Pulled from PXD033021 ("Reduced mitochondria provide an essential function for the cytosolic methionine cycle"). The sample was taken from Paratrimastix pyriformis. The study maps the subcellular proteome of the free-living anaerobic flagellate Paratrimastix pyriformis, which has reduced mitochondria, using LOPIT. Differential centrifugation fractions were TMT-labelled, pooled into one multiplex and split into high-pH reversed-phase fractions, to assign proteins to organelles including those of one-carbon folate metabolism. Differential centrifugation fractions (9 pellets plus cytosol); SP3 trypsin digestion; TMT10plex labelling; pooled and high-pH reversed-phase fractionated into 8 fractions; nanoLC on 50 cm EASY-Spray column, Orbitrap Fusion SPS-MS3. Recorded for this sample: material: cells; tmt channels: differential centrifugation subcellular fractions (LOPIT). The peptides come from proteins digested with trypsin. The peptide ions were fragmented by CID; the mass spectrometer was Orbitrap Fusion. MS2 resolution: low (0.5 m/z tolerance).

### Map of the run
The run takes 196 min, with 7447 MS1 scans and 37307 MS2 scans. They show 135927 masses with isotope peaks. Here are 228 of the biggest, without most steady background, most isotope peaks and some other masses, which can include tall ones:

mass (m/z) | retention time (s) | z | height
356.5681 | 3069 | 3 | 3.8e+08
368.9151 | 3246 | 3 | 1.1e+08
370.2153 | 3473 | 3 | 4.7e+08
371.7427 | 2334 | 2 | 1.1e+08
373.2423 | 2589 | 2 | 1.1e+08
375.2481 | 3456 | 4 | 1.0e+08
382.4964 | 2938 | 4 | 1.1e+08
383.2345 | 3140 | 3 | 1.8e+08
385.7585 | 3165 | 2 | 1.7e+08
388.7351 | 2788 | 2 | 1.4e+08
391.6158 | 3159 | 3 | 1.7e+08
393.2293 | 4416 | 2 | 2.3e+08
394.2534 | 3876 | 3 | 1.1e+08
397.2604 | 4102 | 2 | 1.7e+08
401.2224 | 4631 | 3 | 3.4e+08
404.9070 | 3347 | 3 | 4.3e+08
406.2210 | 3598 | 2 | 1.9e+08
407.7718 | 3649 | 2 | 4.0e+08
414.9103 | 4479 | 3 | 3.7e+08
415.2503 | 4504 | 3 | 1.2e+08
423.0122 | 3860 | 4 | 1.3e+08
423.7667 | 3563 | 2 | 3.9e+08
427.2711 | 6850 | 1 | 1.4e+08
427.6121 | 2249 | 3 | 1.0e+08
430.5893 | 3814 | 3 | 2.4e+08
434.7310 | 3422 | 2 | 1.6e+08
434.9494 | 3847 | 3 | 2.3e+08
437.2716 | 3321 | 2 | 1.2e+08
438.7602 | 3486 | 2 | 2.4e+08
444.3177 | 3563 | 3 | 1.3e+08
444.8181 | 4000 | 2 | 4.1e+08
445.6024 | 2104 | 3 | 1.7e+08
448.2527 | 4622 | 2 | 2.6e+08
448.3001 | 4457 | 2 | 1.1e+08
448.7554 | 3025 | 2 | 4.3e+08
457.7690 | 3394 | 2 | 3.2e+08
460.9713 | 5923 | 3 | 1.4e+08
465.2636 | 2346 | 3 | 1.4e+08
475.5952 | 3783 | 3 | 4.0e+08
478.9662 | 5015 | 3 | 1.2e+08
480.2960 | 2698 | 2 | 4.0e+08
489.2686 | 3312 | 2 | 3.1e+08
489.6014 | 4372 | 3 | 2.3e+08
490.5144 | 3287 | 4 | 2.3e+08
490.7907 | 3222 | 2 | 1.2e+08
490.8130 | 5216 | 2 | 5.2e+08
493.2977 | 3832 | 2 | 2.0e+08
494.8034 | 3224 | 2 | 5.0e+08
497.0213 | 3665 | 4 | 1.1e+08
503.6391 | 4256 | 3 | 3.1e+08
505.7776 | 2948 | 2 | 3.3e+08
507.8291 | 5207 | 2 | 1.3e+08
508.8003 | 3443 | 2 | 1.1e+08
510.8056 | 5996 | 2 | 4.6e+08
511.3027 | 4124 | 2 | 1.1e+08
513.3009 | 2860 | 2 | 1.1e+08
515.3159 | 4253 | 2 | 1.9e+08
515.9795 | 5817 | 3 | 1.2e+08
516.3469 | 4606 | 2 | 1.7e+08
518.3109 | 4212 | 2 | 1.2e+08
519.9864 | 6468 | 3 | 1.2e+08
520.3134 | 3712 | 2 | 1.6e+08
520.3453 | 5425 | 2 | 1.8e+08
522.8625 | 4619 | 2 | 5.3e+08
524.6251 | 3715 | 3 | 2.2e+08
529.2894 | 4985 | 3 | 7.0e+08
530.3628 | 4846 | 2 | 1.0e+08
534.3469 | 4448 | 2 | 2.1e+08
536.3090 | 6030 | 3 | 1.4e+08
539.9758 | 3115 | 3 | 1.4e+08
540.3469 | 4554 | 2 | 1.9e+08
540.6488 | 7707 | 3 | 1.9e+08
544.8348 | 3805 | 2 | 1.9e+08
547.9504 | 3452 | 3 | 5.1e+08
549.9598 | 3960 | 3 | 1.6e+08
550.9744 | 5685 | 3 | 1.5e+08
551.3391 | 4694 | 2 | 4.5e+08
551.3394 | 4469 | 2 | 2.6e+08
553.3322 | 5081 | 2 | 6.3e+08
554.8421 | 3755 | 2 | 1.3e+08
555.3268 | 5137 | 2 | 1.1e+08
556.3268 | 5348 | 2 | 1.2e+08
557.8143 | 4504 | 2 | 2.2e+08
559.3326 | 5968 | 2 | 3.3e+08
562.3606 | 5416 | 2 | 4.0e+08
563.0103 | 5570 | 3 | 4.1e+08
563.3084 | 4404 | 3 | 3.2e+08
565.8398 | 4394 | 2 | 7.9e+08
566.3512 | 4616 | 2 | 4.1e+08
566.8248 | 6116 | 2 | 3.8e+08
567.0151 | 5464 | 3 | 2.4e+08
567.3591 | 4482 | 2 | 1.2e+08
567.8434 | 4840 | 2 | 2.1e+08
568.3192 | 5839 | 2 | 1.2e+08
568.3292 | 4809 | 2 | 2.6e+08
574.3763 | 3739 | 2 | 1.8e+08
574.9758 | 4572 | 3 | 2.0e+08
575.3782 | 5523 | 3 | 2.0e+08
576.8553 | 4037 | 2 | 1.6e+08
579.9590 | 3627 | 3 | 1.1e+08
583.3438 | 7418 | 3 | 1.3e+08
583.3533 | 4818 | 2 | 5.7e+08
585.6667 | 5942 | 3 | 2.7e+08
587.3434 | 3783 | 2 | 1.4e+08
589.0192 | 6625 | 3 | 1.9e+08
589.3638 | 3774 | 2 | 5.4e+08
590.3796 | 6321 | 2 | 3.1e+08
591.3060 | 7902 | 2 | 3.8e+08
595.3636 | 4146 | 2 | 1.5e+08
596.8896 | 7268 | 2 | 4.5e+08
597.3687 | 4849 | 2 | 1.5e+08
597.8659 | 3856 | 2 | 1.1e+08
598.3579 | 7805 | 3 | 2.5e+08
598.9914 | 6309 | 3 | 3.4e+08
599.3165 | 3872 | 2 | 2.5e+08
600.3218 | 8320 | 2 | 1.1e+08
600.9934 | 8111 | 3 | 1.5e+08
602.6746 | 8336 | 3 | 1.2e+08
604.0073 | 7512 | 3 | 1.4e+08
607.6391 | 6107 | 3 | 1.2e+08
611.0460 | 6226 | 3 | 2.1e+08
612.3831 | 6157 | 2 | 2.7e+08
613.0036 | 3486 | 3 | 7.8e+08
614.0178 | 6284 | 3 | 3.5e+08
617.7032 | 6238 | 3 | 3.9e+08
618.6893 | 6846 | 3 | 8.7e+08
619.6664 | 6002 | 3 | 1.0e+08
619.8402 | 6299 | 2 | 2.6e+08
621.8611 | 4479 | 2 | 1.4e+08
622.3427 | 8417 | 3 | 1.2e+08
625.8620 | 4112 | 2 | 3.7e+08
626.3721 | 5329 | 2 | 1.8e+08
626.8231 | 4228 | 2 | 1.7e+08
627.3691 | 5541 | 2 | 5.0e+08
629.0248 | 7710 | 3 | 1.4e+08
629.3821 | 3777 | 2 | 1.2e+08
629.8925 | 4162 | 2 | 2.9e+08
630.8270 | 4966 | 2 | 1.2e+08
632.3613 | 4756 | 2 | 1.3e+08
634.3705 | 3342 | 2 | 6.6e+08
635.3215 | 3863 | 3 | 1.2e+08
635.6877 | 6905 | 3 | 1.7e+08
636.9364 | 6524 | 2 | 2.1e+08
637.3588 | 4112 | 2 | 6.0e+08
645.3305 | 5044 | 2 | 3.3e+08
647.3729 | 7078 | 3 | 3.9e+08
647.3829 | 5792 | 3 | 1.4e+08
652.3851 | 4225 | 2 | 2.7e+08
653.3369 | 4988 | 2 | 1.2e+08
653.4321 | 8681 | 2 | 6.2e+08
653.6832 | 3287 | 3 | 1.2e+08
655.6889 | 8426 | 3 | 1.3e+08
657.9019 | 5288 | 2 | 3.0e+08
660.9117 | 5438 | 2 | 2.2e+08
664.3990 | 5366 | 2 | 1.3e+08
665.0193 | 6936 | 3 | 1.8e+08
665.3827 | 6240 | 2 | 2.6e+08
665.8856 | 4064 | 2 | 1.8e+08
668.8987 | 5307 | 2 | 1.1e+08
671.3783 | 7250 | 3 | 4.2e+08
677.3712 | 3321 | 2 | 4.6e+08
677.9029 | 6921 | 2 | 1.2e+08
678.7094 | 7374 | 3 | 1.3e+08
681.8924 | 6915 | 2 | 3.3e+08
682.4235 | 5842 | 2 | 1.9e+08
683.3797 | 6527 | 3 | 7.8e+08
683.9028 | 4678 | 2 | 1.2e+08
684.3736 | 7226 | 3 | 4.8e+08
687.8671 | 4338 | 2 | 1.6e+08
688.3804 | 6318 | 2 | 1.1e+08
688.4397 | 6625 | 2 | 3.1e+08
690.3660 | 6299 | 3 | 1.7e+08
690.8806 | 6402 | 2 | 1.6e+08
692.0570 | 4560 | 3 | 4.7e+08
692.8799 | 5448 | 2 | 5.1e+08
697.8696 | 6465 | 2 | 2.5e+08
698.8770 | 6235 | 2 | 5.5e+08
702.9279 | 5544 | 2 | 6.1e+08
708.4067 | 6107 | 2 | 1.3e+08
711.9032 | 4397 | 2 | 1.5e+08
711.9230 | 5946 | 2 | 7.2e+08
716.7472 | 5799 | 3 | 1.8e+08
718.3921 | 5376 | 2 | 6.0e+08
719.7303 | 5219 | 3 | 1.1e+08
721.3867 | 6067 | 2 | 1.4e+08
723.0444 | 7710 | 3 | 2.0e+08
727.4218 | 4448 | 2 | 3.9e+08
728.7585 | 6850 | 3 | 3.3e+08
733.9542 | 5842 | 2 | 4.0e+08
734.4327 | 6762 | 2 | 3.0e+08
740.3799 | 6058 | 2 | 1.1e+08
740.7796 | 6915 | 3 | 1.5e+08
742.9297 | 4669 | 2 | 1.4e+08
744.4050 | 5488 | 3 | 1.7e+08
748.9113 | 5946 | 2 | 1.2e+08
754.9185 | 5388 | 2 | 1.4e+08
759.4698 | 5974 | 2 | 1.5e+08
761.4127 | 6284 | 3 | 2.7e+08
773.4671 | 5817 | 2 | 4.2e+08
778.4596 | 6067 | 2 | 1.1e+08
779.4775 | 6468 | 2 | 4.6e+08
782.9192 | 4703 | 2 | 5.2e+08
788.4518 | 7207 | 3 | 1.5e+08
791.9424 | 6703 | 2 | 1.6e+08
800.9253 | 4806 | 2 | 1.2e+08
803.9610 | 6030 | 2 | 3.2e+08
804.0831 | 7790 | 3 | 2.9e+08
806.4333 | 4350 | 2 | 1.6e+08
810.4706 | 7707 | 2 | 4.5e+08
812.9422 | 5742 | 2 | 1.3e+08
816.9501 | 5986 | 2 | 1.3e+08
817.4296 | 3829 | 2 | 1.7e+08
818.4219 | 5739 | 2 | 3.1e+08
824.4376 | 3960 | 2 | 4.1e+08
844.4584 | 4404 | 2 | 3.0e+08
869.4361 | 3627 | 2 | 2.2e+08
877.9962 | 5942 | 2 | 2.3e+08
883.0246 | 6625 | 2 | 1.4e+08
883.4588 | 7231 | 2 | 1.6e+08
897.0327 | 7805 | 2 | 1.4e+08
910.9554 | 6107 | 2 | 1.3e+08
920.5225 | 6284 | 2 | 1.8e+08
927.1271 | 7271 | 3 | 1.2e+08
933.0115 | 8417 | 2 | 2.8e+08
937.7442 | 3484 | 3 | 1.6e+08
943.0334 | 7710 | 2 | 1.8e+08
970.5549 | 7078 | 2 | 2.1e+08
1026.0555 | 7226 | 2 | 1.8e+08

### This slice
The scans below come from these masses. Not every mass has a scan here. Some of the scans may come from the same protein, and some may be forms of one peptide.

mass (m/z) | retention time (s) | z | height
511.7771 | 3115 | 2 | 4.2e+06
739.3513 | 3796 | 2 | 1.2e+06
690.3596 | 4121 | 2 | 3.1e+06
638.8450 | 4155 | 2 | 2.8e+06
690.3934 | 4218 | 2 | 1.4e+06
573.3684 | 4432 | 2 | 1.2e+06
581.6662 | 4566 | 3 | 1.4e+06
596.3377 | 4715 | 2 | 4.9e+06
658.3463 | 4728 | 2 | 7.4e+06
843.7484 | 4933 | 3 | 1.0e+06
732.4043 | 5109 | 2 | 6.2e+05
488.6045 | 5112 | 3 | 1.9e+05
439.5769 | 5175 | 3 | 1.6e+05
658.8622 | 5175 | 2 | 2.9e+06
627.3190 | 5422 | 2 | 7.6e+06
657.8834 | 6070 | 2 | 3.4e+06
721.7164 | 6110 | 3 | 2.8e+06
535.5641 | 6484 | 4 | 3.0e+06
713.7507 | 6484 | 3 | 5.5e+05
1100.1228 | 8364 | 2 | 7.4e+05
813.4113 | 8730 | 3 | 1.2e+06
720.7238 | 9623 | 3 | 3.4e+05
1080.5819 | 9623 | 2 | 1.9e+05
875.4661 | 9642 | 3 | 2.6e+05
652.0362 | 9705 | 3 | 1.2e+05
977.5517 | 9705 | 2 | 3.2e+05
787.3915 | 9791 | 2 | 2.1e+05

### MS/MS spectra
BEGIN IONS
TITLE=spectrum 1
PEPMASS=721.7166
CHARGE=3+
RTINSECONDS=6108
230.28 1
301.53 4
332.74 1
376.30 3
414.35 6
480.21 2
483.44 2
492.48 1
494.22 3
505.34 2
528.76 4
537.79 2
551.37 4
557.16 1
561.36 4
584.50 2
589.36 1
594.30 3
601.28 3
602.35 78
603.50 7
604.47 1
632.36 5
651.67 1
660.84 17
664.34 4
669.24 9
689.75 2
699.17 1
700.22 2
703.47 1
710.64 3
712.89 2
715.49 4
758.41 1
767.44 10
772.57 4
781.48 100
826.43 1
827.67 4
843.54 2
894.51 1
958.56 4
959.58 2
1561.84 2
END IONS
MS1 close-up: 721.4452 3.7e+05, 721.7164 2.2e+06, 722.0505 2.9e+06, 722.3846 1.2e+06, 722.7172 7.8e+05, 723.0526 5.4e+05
Putative peptide: [+229.1629]-LAHLYC[+57.0215]SMDQIPEK[+229.1629] (0.99)
Fragment matches: 781.48 is b11 2+, 602.35 is y3, 660.84 is b9 2+, 669.24 is y9 2+, 414.35 is b2, 715.49 is y4, 827.67 is b5, 958.56 is y6, 551.37 is b3, 772.57 is b11-H2O 2+, 664.34 is b4, 528.76 is b7-H2O 2+, 494.22 is b6 2+, 594.30 is b8-H2O 2+, 376.30 is y1, 959.58 is y6 M+1, 1561.84 is b11, 505.34 is y2, 843.54 is y5

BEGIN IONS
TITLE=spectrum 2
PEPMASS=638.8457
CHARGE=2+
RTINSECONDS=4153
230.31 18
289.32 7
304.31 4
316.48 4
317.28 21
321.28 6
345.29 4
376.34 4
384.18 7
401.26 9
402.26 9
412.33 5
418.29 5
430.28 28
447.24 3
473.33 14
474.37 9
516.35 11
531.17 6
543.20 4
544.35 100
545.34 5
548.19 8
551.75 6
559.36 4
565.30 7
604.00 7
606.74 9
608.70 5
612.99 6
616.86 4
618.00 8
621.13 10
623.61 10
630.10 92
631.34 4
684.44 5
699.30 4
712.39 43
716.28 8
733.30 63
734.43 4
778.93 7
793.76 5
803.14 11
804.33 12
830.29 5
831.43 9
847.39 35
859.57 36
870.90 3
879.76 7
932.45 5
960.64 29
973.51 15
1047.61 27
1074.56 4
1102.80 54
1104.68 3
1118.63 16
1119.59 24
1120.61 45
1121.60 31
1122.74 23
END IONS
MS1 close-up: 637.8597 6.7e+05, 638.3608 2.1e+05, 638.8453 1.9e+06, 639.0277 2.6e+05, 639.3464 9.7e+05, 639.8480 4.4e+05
Putative peptide: [+229.1629]-SLNPAFNER (0.99)
Fragment matches: 544.35 is b3, 630.10 is precursor-H2O 2+, 733.30 is y6, 1102.80 is b8, 712.39 is b5, 859.57 is b6, 847.39 is y7, 960.64 is y8, 430.28 is b2, 317.28 is b1, 973.51 is b7, 516.35 is a3, 401.26 is y3-NH3, 831.43 is a6, 548.19 is y4-NH3, 716.28 is y6-NH3, 289.32 is a1, 565.30 is y4, 545.34 is b3 M+1, 412.33 is b2-H2O, 684.44 is a5, 830.29 is y7-NH3, 418.29 is y3, 1074.56 is a8, 304.31 is y2, 734.43 is y6 M+1

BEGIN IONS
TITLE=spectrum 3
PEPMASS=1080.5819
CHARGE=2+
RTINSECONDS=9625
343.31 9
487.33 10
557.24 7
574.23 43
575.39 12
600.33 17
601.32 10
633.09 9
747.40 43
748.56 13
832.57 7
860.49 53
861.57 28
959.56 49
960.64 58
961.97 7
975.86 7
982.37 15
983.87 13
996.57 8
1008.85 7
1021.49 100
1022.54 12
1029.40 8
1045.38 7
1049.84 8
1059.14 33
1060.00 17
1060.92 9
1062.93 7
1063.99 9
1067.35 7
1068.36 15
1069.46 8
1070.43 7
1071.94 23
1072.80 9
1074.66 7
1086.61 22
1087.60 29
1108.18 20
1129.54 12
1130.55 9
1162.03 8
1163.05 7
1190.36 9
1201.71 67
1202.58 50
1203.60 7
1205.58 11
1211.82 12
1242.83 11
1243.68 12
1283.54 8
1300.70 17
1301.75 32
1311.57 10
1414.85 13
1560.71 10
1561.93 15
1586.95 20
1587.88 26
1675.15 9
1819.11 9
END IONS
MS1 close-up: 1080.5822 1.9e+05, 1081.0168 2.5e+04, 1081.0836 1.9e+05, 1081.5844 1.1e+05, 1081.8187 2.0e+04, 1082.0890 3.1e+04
Putative peptide: [+229.1629]-LGSLFLVN[+0.9840]SFYDNATLR (0.98)
Fragment matches: 1201.71 is y10, 860.49 is b6, 1202.58 is y10 M+1, 959.56 is b7, 574.23 is y5, 747.40 is b5, 861.57 is b6 M+1, 1086.61 is y9, 1300.70 is y11, 600.33 is b4, 982.37 is y8-NH3, 748.56 is b5 M+1, 575.39 is y5 M+1, 487.33 is b3, 1560.71 is y13, 343.31 is b1, 1283.54 is y11-NH3, 557.24 is y5-NH3, 1074.66 is b8, 832.57 is a6

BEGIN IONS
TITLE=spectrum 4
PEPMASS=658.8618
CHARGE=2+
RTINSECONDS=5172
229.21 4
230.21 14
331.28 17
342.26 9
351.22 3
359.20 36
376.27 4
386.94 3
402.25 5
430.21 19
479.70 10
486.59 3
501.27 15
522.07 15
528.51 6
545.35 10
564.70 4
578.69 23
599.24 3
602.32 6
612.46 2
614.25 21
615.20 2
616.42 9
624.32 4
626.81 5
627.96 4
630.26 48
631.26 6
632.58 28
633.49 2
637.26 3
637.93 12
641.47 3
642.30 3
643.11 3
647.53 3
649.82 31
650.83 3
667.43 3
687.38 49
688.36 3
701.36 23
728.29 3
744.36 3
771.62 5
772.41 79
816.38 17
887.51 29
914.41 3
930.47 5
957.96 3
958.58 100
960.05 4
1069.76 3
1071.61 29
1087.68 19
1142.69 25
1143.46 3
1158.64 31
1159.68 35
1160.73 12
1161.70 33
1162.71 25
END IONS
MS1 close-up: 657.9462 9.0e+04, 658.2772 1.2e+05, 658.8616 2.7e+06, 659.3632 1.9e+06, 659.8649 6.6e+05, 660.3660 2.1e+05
Putative peptide: [+229.1629]-EAAEAAWLAR (0.99)
Fragment matches: 958.58 is y9, 772.41 is b6, 687.38 is y6, 630.26 is b4, 359.20 is y3 or b1, 649.82 is precursor-H2O 2+, 1071.61 is b8, 887.51 is y8, 1142.69 is b9, 701.36 is b5, 430.21 is b2, 331.28 is a1, 816.38 is y7, 501.27 is b3, 479.70 is y9 2+, 545.35 is y4, 342.26 is y3-NH3, 616.42 is y5, 602.32 is a4, 631.26 is b4 M+1, 402.25 is a2, 930.47 is a7, 229.21 is y2-NH3, 599.24 is y5-NH3, 744.36 is a6, 688.36 is y6 M+1

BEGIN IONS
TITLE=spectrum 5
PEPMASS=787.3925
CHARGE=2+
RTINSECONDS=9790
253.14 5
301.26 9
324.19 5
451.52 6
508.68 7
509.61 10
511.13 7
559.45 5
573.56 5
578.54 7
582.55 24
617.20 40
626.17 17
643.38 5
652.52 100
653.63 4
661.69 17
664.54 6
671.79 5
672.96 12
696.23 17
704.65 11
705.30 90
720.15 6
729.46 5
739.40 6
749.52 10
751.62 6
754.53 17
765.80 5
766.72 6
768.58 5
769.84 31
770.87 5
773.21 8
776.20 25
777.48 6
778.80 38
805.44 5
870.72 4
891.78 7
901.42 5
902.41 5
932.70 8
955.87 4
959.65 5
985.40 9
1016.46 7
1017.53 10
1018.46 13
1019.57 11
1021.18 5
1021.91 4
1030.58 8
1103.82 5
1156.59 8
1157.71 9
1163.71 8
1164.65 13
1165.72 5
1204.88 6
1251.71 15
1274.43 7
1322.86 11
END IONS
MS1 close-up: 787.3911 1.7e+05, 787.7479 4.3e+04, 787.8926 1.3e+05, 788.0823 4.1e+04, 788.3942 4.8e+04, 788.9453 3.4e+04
Putative peptide: [+229.1629]-APLDQFDFSASF (0.90)
Fragment matches: 778.80 is precursor-H2O 2+, 626.17 is b4, 754.53 is b5, 672.96 is y6, 301.26 is b1, 1163.71 is b8, 1016.46 is b7, 511.13 is b3, 901.42 is b6, 324.19 is y3, 253.14 is y2

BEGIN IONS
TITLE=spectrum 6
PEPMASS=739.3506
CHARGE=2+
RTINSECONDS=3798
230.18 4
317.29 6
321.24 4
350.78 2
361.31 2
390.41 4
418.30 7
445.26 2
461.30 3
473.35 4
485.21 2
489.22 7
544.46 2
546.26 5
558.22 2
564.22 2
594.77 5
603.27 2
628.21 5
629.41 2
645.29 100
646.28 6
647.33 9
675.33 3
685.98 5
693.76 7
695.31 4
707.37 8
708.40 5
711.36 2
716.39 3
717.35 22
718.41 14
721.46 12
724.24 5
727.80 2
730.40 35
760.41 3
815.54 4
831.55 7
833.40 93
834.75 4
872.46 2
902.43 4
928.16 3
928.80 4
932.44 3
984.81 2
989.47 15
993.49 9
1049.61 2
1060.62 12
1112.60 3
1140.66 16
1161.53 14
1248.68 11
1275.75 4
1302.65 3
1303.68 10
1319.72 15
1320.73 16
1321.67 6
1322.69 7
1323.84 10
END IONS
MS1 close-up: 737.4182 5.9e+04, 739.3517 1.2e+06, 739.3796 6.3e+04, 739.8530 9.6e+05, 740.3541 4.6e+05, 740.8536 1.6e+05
Putative peptide: [+229.1629]-STAGTADC[+57.0215]FYR (0.99)
Fragment matches: 645.29 is y4, 833.40 is b7, 730.40 is precursor-H2O 2+, 1140.66 is b9, 989.47 is y8, 1161.53 is y10, 1060.62 is y9, 1303.68 is b10, 993.49 is b8, 647.33 is b5, 418.30 is b2, 489.22 is b3, 646.28 is y4 M+1, 317.29 is b1, 546.26 is b4, 628.21 is y4-NH3, 321.24 is y2-NH3, 815.54 is b7-H2O, 390.41 is a2, 932.44 is y7, 461.30 is a3, 760.41 is y5, 1112.60 is a9, 485.21 is y3

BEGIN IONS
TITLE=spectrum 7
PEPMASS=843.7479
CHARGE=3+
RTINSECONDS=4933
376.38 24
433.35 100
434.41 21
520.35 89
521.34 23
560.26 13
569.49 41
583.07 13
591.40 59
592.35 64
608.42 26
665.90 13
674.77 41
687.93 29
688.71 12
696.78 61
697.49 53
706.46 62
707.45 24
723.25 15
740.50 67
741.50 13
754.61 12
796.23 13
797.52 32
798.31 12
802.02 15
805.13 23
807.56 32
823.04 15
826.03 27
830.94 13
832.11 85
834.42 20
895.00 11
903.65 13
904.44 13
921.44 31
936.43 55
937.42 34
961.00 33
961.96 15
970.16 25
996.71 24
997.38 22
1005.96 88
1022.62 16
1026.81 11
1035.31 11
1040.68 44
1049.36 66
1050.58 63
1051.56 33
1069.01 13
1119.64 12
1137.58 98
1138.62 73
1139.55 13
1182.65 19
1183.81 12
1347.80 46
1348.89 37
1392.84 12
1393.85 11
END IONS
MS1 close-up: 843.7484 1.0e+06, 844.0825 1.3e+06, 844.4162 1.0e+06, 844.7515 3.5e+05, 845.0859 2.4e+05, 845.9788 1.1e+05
Putative peptide: [+229.1629]-SGAYDNVNSPIC[+57.0215]TSQDASGK[+229.1629] (0.99)
Fragment matches: 433.35 is y2, 1137.58 is b9, 520.35 is y3, 1005.96 is b17 2+, 1138.62 is b9 M+1, 740.50 is y12 2+, 1049.36 is b18 2+, 706.46 is y5, 696.78 is y11 2+, 591.40 is y4, 936.43 is b7, 1347.80 is b11, 674.77 is b11 2+, 1348.89 is b11 M+1, 937.42 is b7 M+1, 961.00 is b16-H2O 2+ or y16 2+, 797.52 is y13 2+, 921.44 is y7, 687.93 is y11-H2O 2+, 608.42 is b4, 970.16 is b16 2+, 376.38 is y1, 996.71 is b17-H2O 2+, 707.45 is y5 M+1, 805.13 is b13 2+, 521.34 is y3 M+1, 434.41 is y2 M+1, 834.42 is y6, 1182.65 is y9, 1022.62 is y8, 723.25 is b5, 904.44 is y15 2+ or y7-NH3, 1183.81 is y9 M+1, 754.61 is b12 2+, 1119.64 is b9-H2O, 1392.84 is y11, 895.00 is y15-H2O 2+, 1393.85 is y11 M+1

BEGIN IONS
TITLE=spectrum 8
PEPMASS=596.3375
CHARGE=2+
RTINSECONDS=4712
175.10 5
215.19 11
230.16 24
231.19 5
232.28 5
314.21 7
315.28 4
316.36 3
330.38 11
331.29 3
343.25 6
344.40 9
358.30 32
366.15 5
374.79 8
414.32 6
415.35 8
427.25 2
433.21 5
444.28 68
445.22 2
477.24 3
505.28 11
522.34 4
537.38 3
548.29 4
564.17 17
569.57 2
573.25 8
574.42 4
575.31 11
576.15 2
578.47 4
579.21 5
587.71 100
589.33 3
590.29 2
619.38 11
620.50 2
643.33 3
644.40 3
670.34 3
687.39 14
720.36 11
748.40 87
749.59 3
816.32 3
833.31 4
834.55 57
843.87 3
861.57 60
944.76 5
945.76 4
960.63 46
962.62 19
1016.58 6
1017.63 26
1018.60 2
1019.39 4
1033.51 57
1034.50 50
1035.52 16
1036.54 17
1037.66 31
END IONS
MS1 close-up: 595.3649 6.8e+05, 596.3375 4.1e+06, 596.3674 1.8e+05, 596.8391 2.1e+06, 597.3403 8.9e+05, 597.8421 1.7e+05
Putative peptide: [+229.1629]-QFNELVGR (0.99)
Fragment matches: 587.71 is precursor-H2O 2+, 748.40 is b4, 444.28 is y4, 861.57 is b5, 834.55 is y7, 960.63 is b6, 358.30 is b1, 1017.63 is b7, 687.39 is y6, 330.38 is a1, 619.38 is b3, 720.36 is a4, 505.28 is b2, 215.19 is y2-NH3, 344.40 is y6 2+, 314.21 is y3-NH3, 175.10 is y1, 749.59 is b4 M+1, 670.34 is y6-NH3, 331.29 is y3, 1018.60 is b7 M+1, 445.22 is y4 M+1, 427.25 is y4-NH3, 620.50 is b3 M+1

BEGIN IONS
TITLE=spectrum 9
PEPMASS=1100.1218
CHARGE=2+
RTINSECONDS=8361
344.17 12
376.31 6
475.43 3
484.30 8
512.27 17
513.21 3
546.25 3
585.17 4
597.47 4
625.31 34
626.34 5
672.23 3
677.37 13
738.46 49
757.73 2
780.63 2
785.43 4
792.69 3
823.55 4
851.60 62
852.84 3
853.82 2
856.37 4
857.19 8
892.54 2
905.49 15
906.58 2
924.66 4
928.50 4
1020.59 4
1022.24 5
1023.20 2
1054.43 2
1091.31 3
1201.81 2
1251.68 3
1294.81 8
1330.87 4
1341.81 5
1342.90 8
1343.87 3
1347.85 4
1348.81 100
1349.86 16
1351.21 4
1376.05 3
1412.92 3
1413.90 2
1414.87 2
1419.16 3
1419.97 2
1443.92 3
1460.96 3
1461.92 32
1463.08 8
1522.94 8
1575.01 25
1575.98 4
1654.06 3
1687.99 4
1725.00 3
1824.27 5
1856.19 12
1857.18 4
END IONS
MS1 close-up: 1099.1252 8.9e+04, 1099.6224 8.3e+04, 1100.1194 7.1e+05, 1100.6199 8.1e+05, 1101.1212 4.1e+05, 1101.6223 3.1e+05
Putative peptide: [+229.1629]-NPAIILPC[+57.0215]ADLDMAVK[+229.1629] (0.99)
Fragment matches: 1348.81 is y10, 851.60 is b6, 738.46 is b5, 625.31 is b4, 1461.92 is y11, 1575.01 is y12, 512.27 is b3, 1349.86 is y10 M+1, 905.49 is y6, 677.37 is y4, 1856.19 is y15, 344.17 is b1, 1522.94 is b12, 1294.81 is b10, 1463.08 is y11 M+1, 484.30 is a3, 376.31 is y1, 1687.99 is y13, 1575.98 is y12 M+1, 928.50 is y15 2+, 597.47 is a4, 1020.59 is y7, 1857.18 is y15 M+1, 823.55 is a6, 1330.87 is y10-H2O, 475.43 is y2, 1725.00 is b14, 1251.68 is y9, 1443.92 is y11-H2O, 792.69 is y5, 1091.31 is precursor-H2O 2+, 513.21 is b3 M+1, 1654.06 is b13, 906.58 is y6 M+1

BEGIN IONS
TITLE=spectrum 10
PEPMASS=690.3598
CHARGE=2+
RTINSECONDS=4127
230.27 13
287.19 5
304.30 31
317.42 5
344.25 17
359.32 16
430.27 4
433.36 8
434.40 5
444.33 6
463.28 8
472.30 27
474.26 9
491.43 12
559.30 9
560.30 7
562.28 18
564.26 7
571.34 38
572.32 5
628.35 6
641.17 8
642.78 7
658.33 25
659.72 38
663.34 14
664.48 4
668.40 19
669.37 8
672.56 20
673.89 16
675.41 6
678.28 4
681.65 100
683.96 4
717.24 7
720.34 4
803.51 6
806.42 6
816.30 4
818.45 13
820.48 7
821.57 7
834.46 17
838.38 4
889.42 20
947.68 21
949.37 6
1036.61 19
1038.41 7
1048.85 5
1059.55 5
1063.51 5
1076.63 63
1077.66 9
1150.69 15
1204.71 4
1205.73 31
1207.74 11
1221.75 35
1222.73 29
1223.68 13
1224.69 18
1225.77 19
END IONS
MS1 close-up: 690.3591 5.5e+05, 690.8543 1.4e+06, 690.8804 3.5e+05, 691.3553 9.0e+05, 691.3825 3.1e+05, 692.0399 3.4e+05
Putative peptide: [+229.1629]-NFATGNLEER (0.99)
Fragment matches: 681.65 is precursor-H2O 2+, 1076.63 is b8, 304.30 is y2, 1205.73 is b9, 947.68 is b7, 889.42 is y8, 1036.61 is y9, 562.28 is b3, 344.25 is b1, 834.46 is b6, 359.32 is y6 2+, 663.34 is b4, 818.45 is y7, 491.43 is b2, 1077.66 is b8 M+1, 474.26 is b2-NH3, 433.36 is y3, 463.28 is a2, 806.42 is a6, 287.19 is y2-NH3, 1059.55 is b8-NH3, 720.34 is b5, 664.48 is b4 M+1

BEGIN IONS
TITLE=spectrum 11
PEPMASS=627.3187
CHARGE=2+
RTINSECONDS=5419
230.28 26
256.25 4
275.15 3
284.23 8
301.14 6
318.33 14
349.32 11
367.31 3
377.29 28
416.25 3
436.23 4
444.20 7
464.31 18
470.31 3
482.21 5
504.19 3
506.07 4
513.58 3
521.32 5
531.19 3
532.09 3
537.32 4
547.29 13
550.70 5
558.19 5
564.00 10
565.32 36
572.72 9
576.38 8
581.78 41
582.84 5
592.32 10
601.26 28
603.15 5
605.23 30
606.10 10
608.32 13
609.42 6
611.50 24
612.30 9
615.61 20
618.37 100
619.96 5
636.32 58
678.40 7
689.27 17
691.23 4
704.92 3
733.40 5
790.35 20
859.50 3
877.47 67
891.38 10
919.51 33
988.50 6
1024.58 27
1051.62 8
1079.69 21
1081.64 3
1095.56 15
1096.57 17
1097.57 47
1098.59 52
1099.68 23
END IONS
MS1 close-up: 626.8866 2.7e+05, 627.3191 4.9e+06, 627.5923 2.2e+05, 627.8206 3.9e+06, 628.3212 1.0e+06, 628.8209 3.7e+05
Putative peptide: no peptide assigned

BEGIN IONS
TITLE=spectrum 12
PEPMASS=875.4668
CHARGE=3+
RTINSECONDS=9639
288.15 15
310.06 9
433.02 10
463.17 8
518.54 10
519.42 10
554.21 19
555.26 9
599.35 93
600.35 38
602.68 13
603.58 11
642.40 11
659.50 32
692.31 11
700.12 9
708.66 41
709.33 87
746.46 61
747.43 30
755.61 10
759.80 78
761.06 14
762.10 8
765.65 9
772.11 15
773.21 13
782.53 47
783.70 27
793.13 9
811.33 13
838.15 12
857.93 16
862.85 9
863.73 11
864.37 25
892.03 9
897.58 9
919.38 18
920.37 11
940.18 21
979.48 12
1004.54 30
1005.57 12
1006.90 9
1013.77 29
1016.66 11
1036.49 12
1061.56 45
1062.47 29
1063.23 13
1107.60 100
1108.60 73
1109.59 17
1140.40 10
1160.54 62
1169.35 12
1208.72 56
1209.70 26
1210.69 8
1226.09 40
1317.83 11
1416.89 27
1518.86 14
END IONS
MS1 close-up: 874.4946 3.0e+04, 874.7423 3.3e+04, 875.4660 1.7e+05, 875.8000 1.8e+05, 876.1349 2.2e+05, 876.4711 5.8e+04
Putative peptide: [+229.1629]-VEAYTADGAPLVFGEEFPTILR (0.99)
Fragment matches: 1107.60 is b9, 599.35 is y5, 709.33 is b12 2+, 759.80 is y13 2+, 1108.60 is b9 M+1, 746.46 is y6, 1208.72 is y10, 782.53 is b13 2+, 1061.56 is y9, 1226.09 is b21 2+, 600.35 is y5 M+1, 659.50 is b11 2+, 1004.54 is y8, 747.43 is y6 M+1, 1062.47 is y9 M+1, 1013.77 is b17 2+, 1416.89 is b12, 1209.70 is y10 M+1, 864.37 is b6, 940.18 is b16 2+, 288.15 is y2, 1005.57 is y8 M+1, 1169.35 is b20 2+, 1036.49 is b8, 979.48 is b7, 1317.83 is b11, 692.31 is b4, 700.12 is b12-H2O 2+

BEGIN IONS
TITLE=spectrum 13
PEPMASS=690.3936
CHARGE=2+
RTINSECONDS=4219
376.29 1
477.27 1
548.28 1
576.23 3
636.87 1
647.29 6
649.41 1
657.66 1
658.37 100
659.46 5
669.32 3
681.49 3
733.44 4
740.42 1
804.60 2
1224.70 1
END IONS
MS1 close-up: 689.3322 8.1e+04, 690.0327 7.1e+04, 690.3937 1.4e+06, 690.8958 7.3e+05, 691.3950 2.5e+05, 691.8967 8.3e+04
Putative peptide: [+229.1629]-SC[+57.0215]VAPIM[+15.9949]K[+229.1629] (0.90)
Fragment matches: 647.29 is b4, 733.44 is y4, 576.23 is b3, 681.49 is precursor-H2O 2+, 804.60 is y5, 376.29 is y1, 477.27 is b2, 548.28 is a3

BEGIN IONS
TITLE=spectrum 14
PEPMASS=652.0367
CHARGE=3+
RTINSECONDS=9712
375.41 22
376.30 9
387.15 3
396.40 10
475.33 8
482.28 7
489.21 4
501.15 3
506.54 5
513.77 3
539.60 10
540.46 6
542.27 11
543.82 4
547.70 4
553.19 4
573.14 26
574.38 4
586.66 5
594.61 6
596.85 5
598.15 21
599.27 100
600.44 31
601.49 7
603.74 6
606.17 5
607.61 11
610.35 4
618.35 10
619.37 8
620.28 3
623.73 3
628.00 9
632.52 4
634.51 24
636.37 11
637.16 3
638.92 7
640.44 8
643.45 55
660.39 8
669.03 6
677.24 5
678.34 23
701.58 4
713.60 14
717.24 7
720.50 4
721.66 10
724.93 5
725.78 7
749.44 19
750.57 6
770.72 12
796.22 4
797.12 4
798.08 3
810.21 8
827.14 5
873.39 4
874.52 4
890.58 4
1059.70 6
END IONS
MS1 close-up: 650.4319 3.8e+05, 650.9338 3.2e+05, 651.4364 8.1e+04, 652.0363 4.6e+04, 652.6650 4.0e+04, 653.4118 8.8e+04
Putative peptide: [+42.0106]-MQLNAPIPLGQPVAPLPR (0.85)
Fragment matches: 573.14 is y11 2+, 634.51 is y6-H2O, 678.34 is y13 2+, 375.41 is y7 2+, 749.44 is y7, 713.60 is y14 2+, 770.72 is y15 2+, 539.60 is b10 2+, 482.28 is y4, 750.57 is y7 M+1, 827.14 is y16 2+, 553.19 is y5, 387.15 is a3

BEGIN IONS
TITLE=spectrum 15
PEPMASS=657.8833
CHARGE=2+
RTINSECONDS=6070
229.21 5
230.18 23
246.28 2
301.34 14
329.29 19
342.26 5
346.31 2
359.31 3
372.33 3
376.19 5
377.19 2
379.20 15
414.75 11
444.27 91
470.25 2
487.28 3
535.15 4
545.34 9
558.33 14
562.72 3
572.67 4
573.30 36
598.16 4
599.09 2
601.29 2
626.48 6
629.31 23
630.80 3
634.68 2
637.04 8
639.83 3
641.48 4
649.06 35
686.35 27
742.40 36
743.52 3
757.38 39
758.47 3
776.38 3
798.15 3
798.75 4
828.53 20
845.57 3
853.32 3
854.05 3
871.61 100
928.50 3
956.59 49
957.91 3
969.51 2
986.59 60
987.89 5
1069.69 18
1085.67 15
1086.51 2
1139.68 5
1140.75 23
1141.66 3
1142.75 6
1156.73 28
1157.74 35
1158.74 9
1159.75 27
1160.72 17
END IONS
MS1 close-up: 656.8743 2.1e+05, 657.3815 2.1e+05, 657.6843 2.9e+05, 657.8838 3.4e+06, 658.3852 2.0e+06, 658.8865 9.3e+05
Putative peptide: [+229.1629]-VDEIAAQIAR (0.99)
Fragment matches: 871.61 is y8, 444.27 is b2, 986.59 is y9, 956.59 is b7, 757.38 is b5, 573.30 is b3, 742.40 is y7, 649.06 is precursor-H2O 2+, 686.35 is b4, 1140.75 is b9, 629.31 is y6, 828.53 is b6, 329.29 is b1, 1069.69 is b8, 558.33 is y5, 301.34 is a1, 545.34 is a3, 342.26 is y3-NH3, 229.21 is y2-NH3, 743.52 is y7 M+1, 487.28 is y4, 1141.66 is b9 M+1, 359.31 is y3, 758.47 is b5 M+1, 246.28 is y2, 969.51 is y9-NH3, 470.25 is y4-NH3

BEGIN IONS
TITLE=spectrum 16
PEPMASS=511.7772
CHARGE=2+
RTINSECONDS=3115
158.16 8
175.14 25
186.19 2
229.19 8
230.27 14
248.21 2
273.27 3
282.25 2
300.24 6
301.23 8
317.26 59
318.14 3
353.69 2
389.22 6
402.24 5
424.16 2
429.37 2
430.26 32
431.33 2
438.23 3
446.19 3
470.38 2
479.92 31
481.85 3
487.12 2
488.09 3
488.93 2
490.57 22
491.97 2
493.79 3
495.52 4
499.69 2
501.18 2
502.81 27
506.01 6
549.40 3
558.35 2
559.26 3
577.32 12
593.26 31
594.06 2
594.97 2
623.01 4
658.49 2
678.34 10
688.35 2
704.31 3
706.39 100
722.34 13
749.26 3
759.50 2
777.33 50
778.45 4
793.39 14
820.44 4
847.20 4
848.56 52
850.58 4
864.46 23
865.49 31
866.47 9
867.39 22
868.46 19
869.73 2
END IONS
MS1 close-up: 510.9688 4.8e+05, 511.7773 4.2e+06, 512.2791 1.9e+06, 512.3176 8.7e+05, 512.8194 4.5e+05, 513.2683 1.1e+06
Putative peptide: [+229.1629]-AEFEAAR (0.95)
Fragment matches: 706.39 is b4, 317.26 is y3, 848.56 is b6, 777.33 is b5, 430.26 is b2, 593.26 is y5, 502.81 is precursor-H2O 2+, 175.14 is y1, 722.34 is y6, 577.32 is b3, 678.34 is a4, 301.23 is b1, 229.19 is y2-NH3, 158.16 is y1-NH3, 300.24 is y3-NH3, 402.24 is a2, 778.45 is b5 M+1, 820.44 is a6, 273.27 is a1, 549.40 is a3, 446.19 is y4, 559.26 is b3-H2O, 704.31 is y6-H2O, 759.50 is b5-H2O, 431.33 is b2 M+1, 688.35 is b4-H2O, 594.06 is y5 M+1

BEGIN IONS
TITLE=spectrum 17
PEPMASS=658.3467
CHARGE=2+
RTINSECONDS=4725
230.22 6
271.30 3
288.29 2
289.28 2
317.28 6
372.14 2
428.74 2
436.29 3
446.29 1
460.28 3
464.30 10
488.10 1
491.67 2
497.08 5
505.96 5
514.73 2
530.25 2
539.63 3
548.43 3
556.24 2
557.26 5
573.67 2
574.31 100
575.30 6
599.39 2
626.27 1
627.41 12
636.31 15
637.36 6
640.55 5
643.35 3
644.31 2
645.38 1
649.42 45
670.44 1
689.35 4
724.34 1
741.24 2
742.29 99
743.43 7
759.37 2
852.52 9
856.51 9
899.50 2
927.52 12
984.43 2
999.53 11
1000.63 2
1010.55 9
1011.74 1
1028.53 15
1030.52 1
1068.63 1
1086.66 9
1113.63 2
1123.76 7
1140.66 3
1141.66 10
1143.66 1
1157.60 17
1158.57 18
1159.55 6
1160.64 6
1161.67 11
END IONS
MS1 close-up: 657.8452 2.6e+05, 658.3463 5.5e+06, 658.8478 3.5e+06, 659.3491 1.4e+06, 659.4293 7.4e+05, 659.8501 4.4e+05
Putative peptide: [+229.1629]-SFYDNATLR (0.99)
Fragment matches: 574.31 is y5, 742.29 is b4, 649.42 is precursor-H2O 2+, 1028.53 is b7, 627.41 is b3, 927.52 is b6, 999.53 is y8, 464.30 is b2, 1141.66 is b8, 852.52 is y7, 856.51 is b5, 1010.55 is b7-H2O, 743.43 is b4 M+1, 1123.76 is b8-H2O, 317.28 is b1, 575.30 is y5 M+1, 689.35 is y6, 271.30 is y2-NH3, 436.29 is a2, 460.28 is y4, 289.28 is a1, 1000.63 is y8 M+1, 288.29 is y2, 1011.74 is b7-H2O M+1

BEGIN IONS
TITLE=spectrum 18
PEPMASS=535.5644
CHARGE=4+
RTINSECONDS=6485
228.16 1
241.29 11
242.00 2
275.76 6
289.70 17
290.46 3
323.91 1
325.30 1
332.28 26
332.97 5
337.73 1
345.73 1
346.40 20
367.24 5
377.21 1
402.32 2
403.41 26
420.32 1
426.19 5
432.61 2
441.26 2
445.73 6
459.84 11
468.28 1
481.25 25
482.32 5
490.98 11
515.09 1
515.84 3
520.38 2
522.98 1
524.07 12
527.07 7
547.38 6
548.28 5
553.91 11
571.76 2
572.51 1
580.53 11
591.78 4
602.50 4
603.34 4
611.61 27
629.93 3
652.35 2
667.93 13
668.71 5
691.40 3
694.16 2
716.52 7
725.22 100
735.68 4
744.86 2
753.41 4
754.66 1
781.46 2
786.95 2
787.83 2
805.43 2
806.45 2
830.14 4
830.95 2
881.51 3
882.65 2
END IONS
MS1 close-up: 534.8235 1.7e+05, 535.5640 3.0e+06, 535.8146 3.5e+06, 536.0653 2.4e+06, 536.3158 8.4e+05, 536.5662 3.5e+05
Putative peptide: [+229.1629]-HNPLNIQIVQTILHNR (0.99)
Fragment matches: 725.22 is y12 2+, 611.61 is y10 2+, 403.41 is b5 2+, 481.25 is b2, 346.40 is b4 2+, 289.70 is b3 2+, 667.93 is y11 2+, 524.07 is b7 2+, 459.84 is b6 2+, 580.53 is b8 2+, 553.91 is y14 3+, 490.98 is y8 2+, 241.29 is b2 2+, 547.38 is y9 2+, 426.19 is y3, 482.32 is b2 M+1, 367.24 is b1, 830.14 is y14 2+, 753.41 is y6, 629.93 is b9 2+, 881.51 is y7, 691.40 is b4, 882.65 is y7 M+1

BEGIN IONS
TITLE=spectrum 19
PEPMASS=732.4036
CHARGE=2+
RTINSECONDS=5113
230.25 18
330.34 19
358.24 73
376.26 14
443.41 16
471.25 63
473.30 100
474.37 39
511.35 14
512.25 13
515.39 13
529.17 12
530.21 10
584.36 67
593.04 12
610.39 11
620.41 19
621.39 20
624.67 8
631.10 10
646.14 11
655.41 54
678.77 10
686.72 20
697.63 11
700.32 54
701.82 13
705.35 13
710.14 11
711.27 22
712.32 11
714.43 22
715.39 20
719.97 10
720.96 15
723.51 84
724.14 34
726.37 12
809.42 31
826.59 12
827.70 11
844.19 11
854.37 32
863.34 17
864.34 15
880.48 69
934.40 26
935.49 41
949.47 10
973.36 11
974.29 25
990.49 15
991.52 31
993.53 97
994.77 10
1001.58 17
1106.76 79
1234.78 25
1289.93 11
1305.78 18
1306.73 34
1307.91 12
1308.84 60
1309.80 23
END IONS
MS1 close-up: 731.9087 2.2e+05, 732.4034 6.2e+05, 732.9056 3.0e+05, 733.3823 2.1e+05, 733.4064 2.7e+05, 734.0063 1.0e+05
Putative peptide: [+229.1629]-QIIAAQFC[+57.0215]QR (0.99)
Fragment matches: 993.53 is y8, 723.51 is precursor-H2O 2+, 1106.76 is y9, 358.24 is b1, 880.48 is y7, 584.36 is b3, 471.25 is b2, 655.41 is b4, 809.42 is y6, 330.34 is a1, 1001.58 is b7, 443.41 is a2, 726.37 is b5, 826.59 is a6, 610.39 is y4

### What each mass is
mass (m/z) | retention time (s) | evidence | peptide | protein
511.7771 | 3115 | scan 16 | [+229.1629]-AEFEAAR | Uncharacterized protein (A0ABQ8UCE1)
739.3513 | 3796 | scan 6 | [+229.1629]-STAGTADC[+57.0215]FYR | Maspardin (A0ABQ8UPT6)
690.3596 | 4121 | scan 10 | [+229.1629]-NFATGNLEER | Maspardin (A0ABQ8UPT6)
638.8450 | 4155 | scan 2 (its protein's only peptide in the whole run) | [+229.1629]-SLNPAFNER | C2 domain-containing protein (A0ABQ8UP78) (rests on one peptide)
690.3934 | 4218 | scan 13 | [+229.1629]-SC[+57.0215]VAPIM[+15.9949]K[+229.1629] | Succinate-semialdehyde dehydrogenase, mitochondrial (A0ABQ8UMG2)
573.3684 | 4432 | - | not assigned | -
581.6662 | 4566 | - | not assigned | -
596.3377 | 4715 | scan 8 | [+229.1629]-QFNELVGR | Maspardin (A0ABQ8UPT6)
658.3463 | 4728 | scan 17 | [+229.1629]-SFYDNATLR | Maspardin (A0ABQ8UPT6)
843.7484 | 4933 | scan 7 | [+229.1629]-SGAYDNVNSPIC[+57.0215]TSQDASGK[+229.1629] | Succinate-semialdehyde dehydrogenase, mitochondrial (A0ABQ8UMG2)
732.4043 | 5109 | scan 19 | [+229.1629]-QIIAAQFC[+57.0215]QR | Succinate-semialdehyde dehydrogenase, mitochondrial (A0ABQ8UMG2)
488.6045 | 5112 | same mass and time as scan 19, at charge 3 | [+229.1629]-QIIAAQFC[+57.0215]QR | Succinate-semialdehyde dehydrogenase, mitochondrial (A0ABQ8UMG2)
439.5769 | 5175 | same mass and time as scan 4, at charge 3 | [+229.1629]-EAAEAAWLAR | Uncharacterized protein (A0ABQ8UCE1)
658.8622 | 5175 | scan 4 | [+229.1629]-EAAEAAWLAR | Uncharacterized protein (A0ABQ8UCE1)
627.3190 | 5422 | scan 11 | not assigned | -
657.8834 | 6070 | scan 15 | [+229.1629]-VDEIAAQIAR | Uncharacterized protein (A0ABQ8UCE1)
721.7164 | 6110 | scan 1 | [+229.1629]-LAHLYC[+57.0215]SMDQIPEK[+229.1629] | Succinate-semialdehyde dehydrogenase, mitochondrial (A0ABQ8UMG2)
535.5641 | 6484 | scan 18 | [+229.1629]-HNPLNIQIVQTILHNR | Succinate-semialdehyde dehydrogenase, mitochondrial (A0ABQ8UMG2)
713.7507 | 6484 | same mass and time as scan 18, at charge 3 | [+229.1629]-HNPLNIQIVQTILHNR | Succinate-semialdehyde dehydrogenase, mitochondrial (A0ABQ8UMG2)
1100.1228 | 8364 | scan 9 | [+229.1629]-NPAIILPC[+57.0215]ADLDMAVK[+229.1629] | Succinate-semialdehyde dehydrogenase, mitochondrial (A0ABQ8UMG2)
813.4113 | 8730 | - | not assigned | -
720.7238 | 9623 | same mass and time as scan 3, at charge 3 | [+229.1629]-LGSLFLVN[+0.9840]SFYDNATLR | Maspardin (A0ABQ8UPT6)
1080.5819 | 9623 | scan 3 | [+229.1629]-LGSLFLVN[+0.9840]SFYDNATLR | Maspardin (A0ABQ8UPT6)
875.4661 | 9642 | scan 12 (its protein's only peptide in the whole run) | [+229.1629]-VEAYTADGAPLVFGEEFPTILR | Cysteine proteinase (A0ABQ8USF3) (rests on one peptide)
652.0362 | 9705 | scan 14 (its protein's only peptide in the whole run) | [+42.0106]-MQLNAPIPLGQPVAPLPR | Bardet-Biedl syndrome 4 protein (A0ABQ8UJ84) (rests on one peptide)
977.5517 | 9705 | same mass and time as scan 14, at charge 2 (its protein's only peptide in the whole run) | [+42.0106]-MQLNAPIPLGQPVAPLPR | Bardet-Biedl syndrome 4 protein (A0ABQ8UJ84) (rests on one peptide)
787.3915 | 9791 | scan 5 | [+229.1629]-APLDQFDFSASF | Maspardin (A0ABQ8UPT6)

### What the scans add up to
- Scans 1, 7, 9, 13, 18 and 19: 6 peptides of Succinate-semialdehyde dehydrogenase, mitochondrial (PAPYR_4398, A0ABQ8UMG2). These scans cover residues 23-36, 58-77, 261-268, 307-322, 346-355 and 533-548 of its 559 residues.
- Scans 3, 5, 6, 8, 10 and 17: 6 peptides of Maspardin (PAPYR_4260, A0ABQ8UPT6). These scans cover residues 59-77, 134-162 and 171-180 of its 386 residues.
- Scans 4, 15 and 16: 3 peptides of Uncharacterized protein (PAPYR_10120, A0ABQ8UCE1). These scans cover residues 310-319, 493-502 and 550-556 of its 633 residues.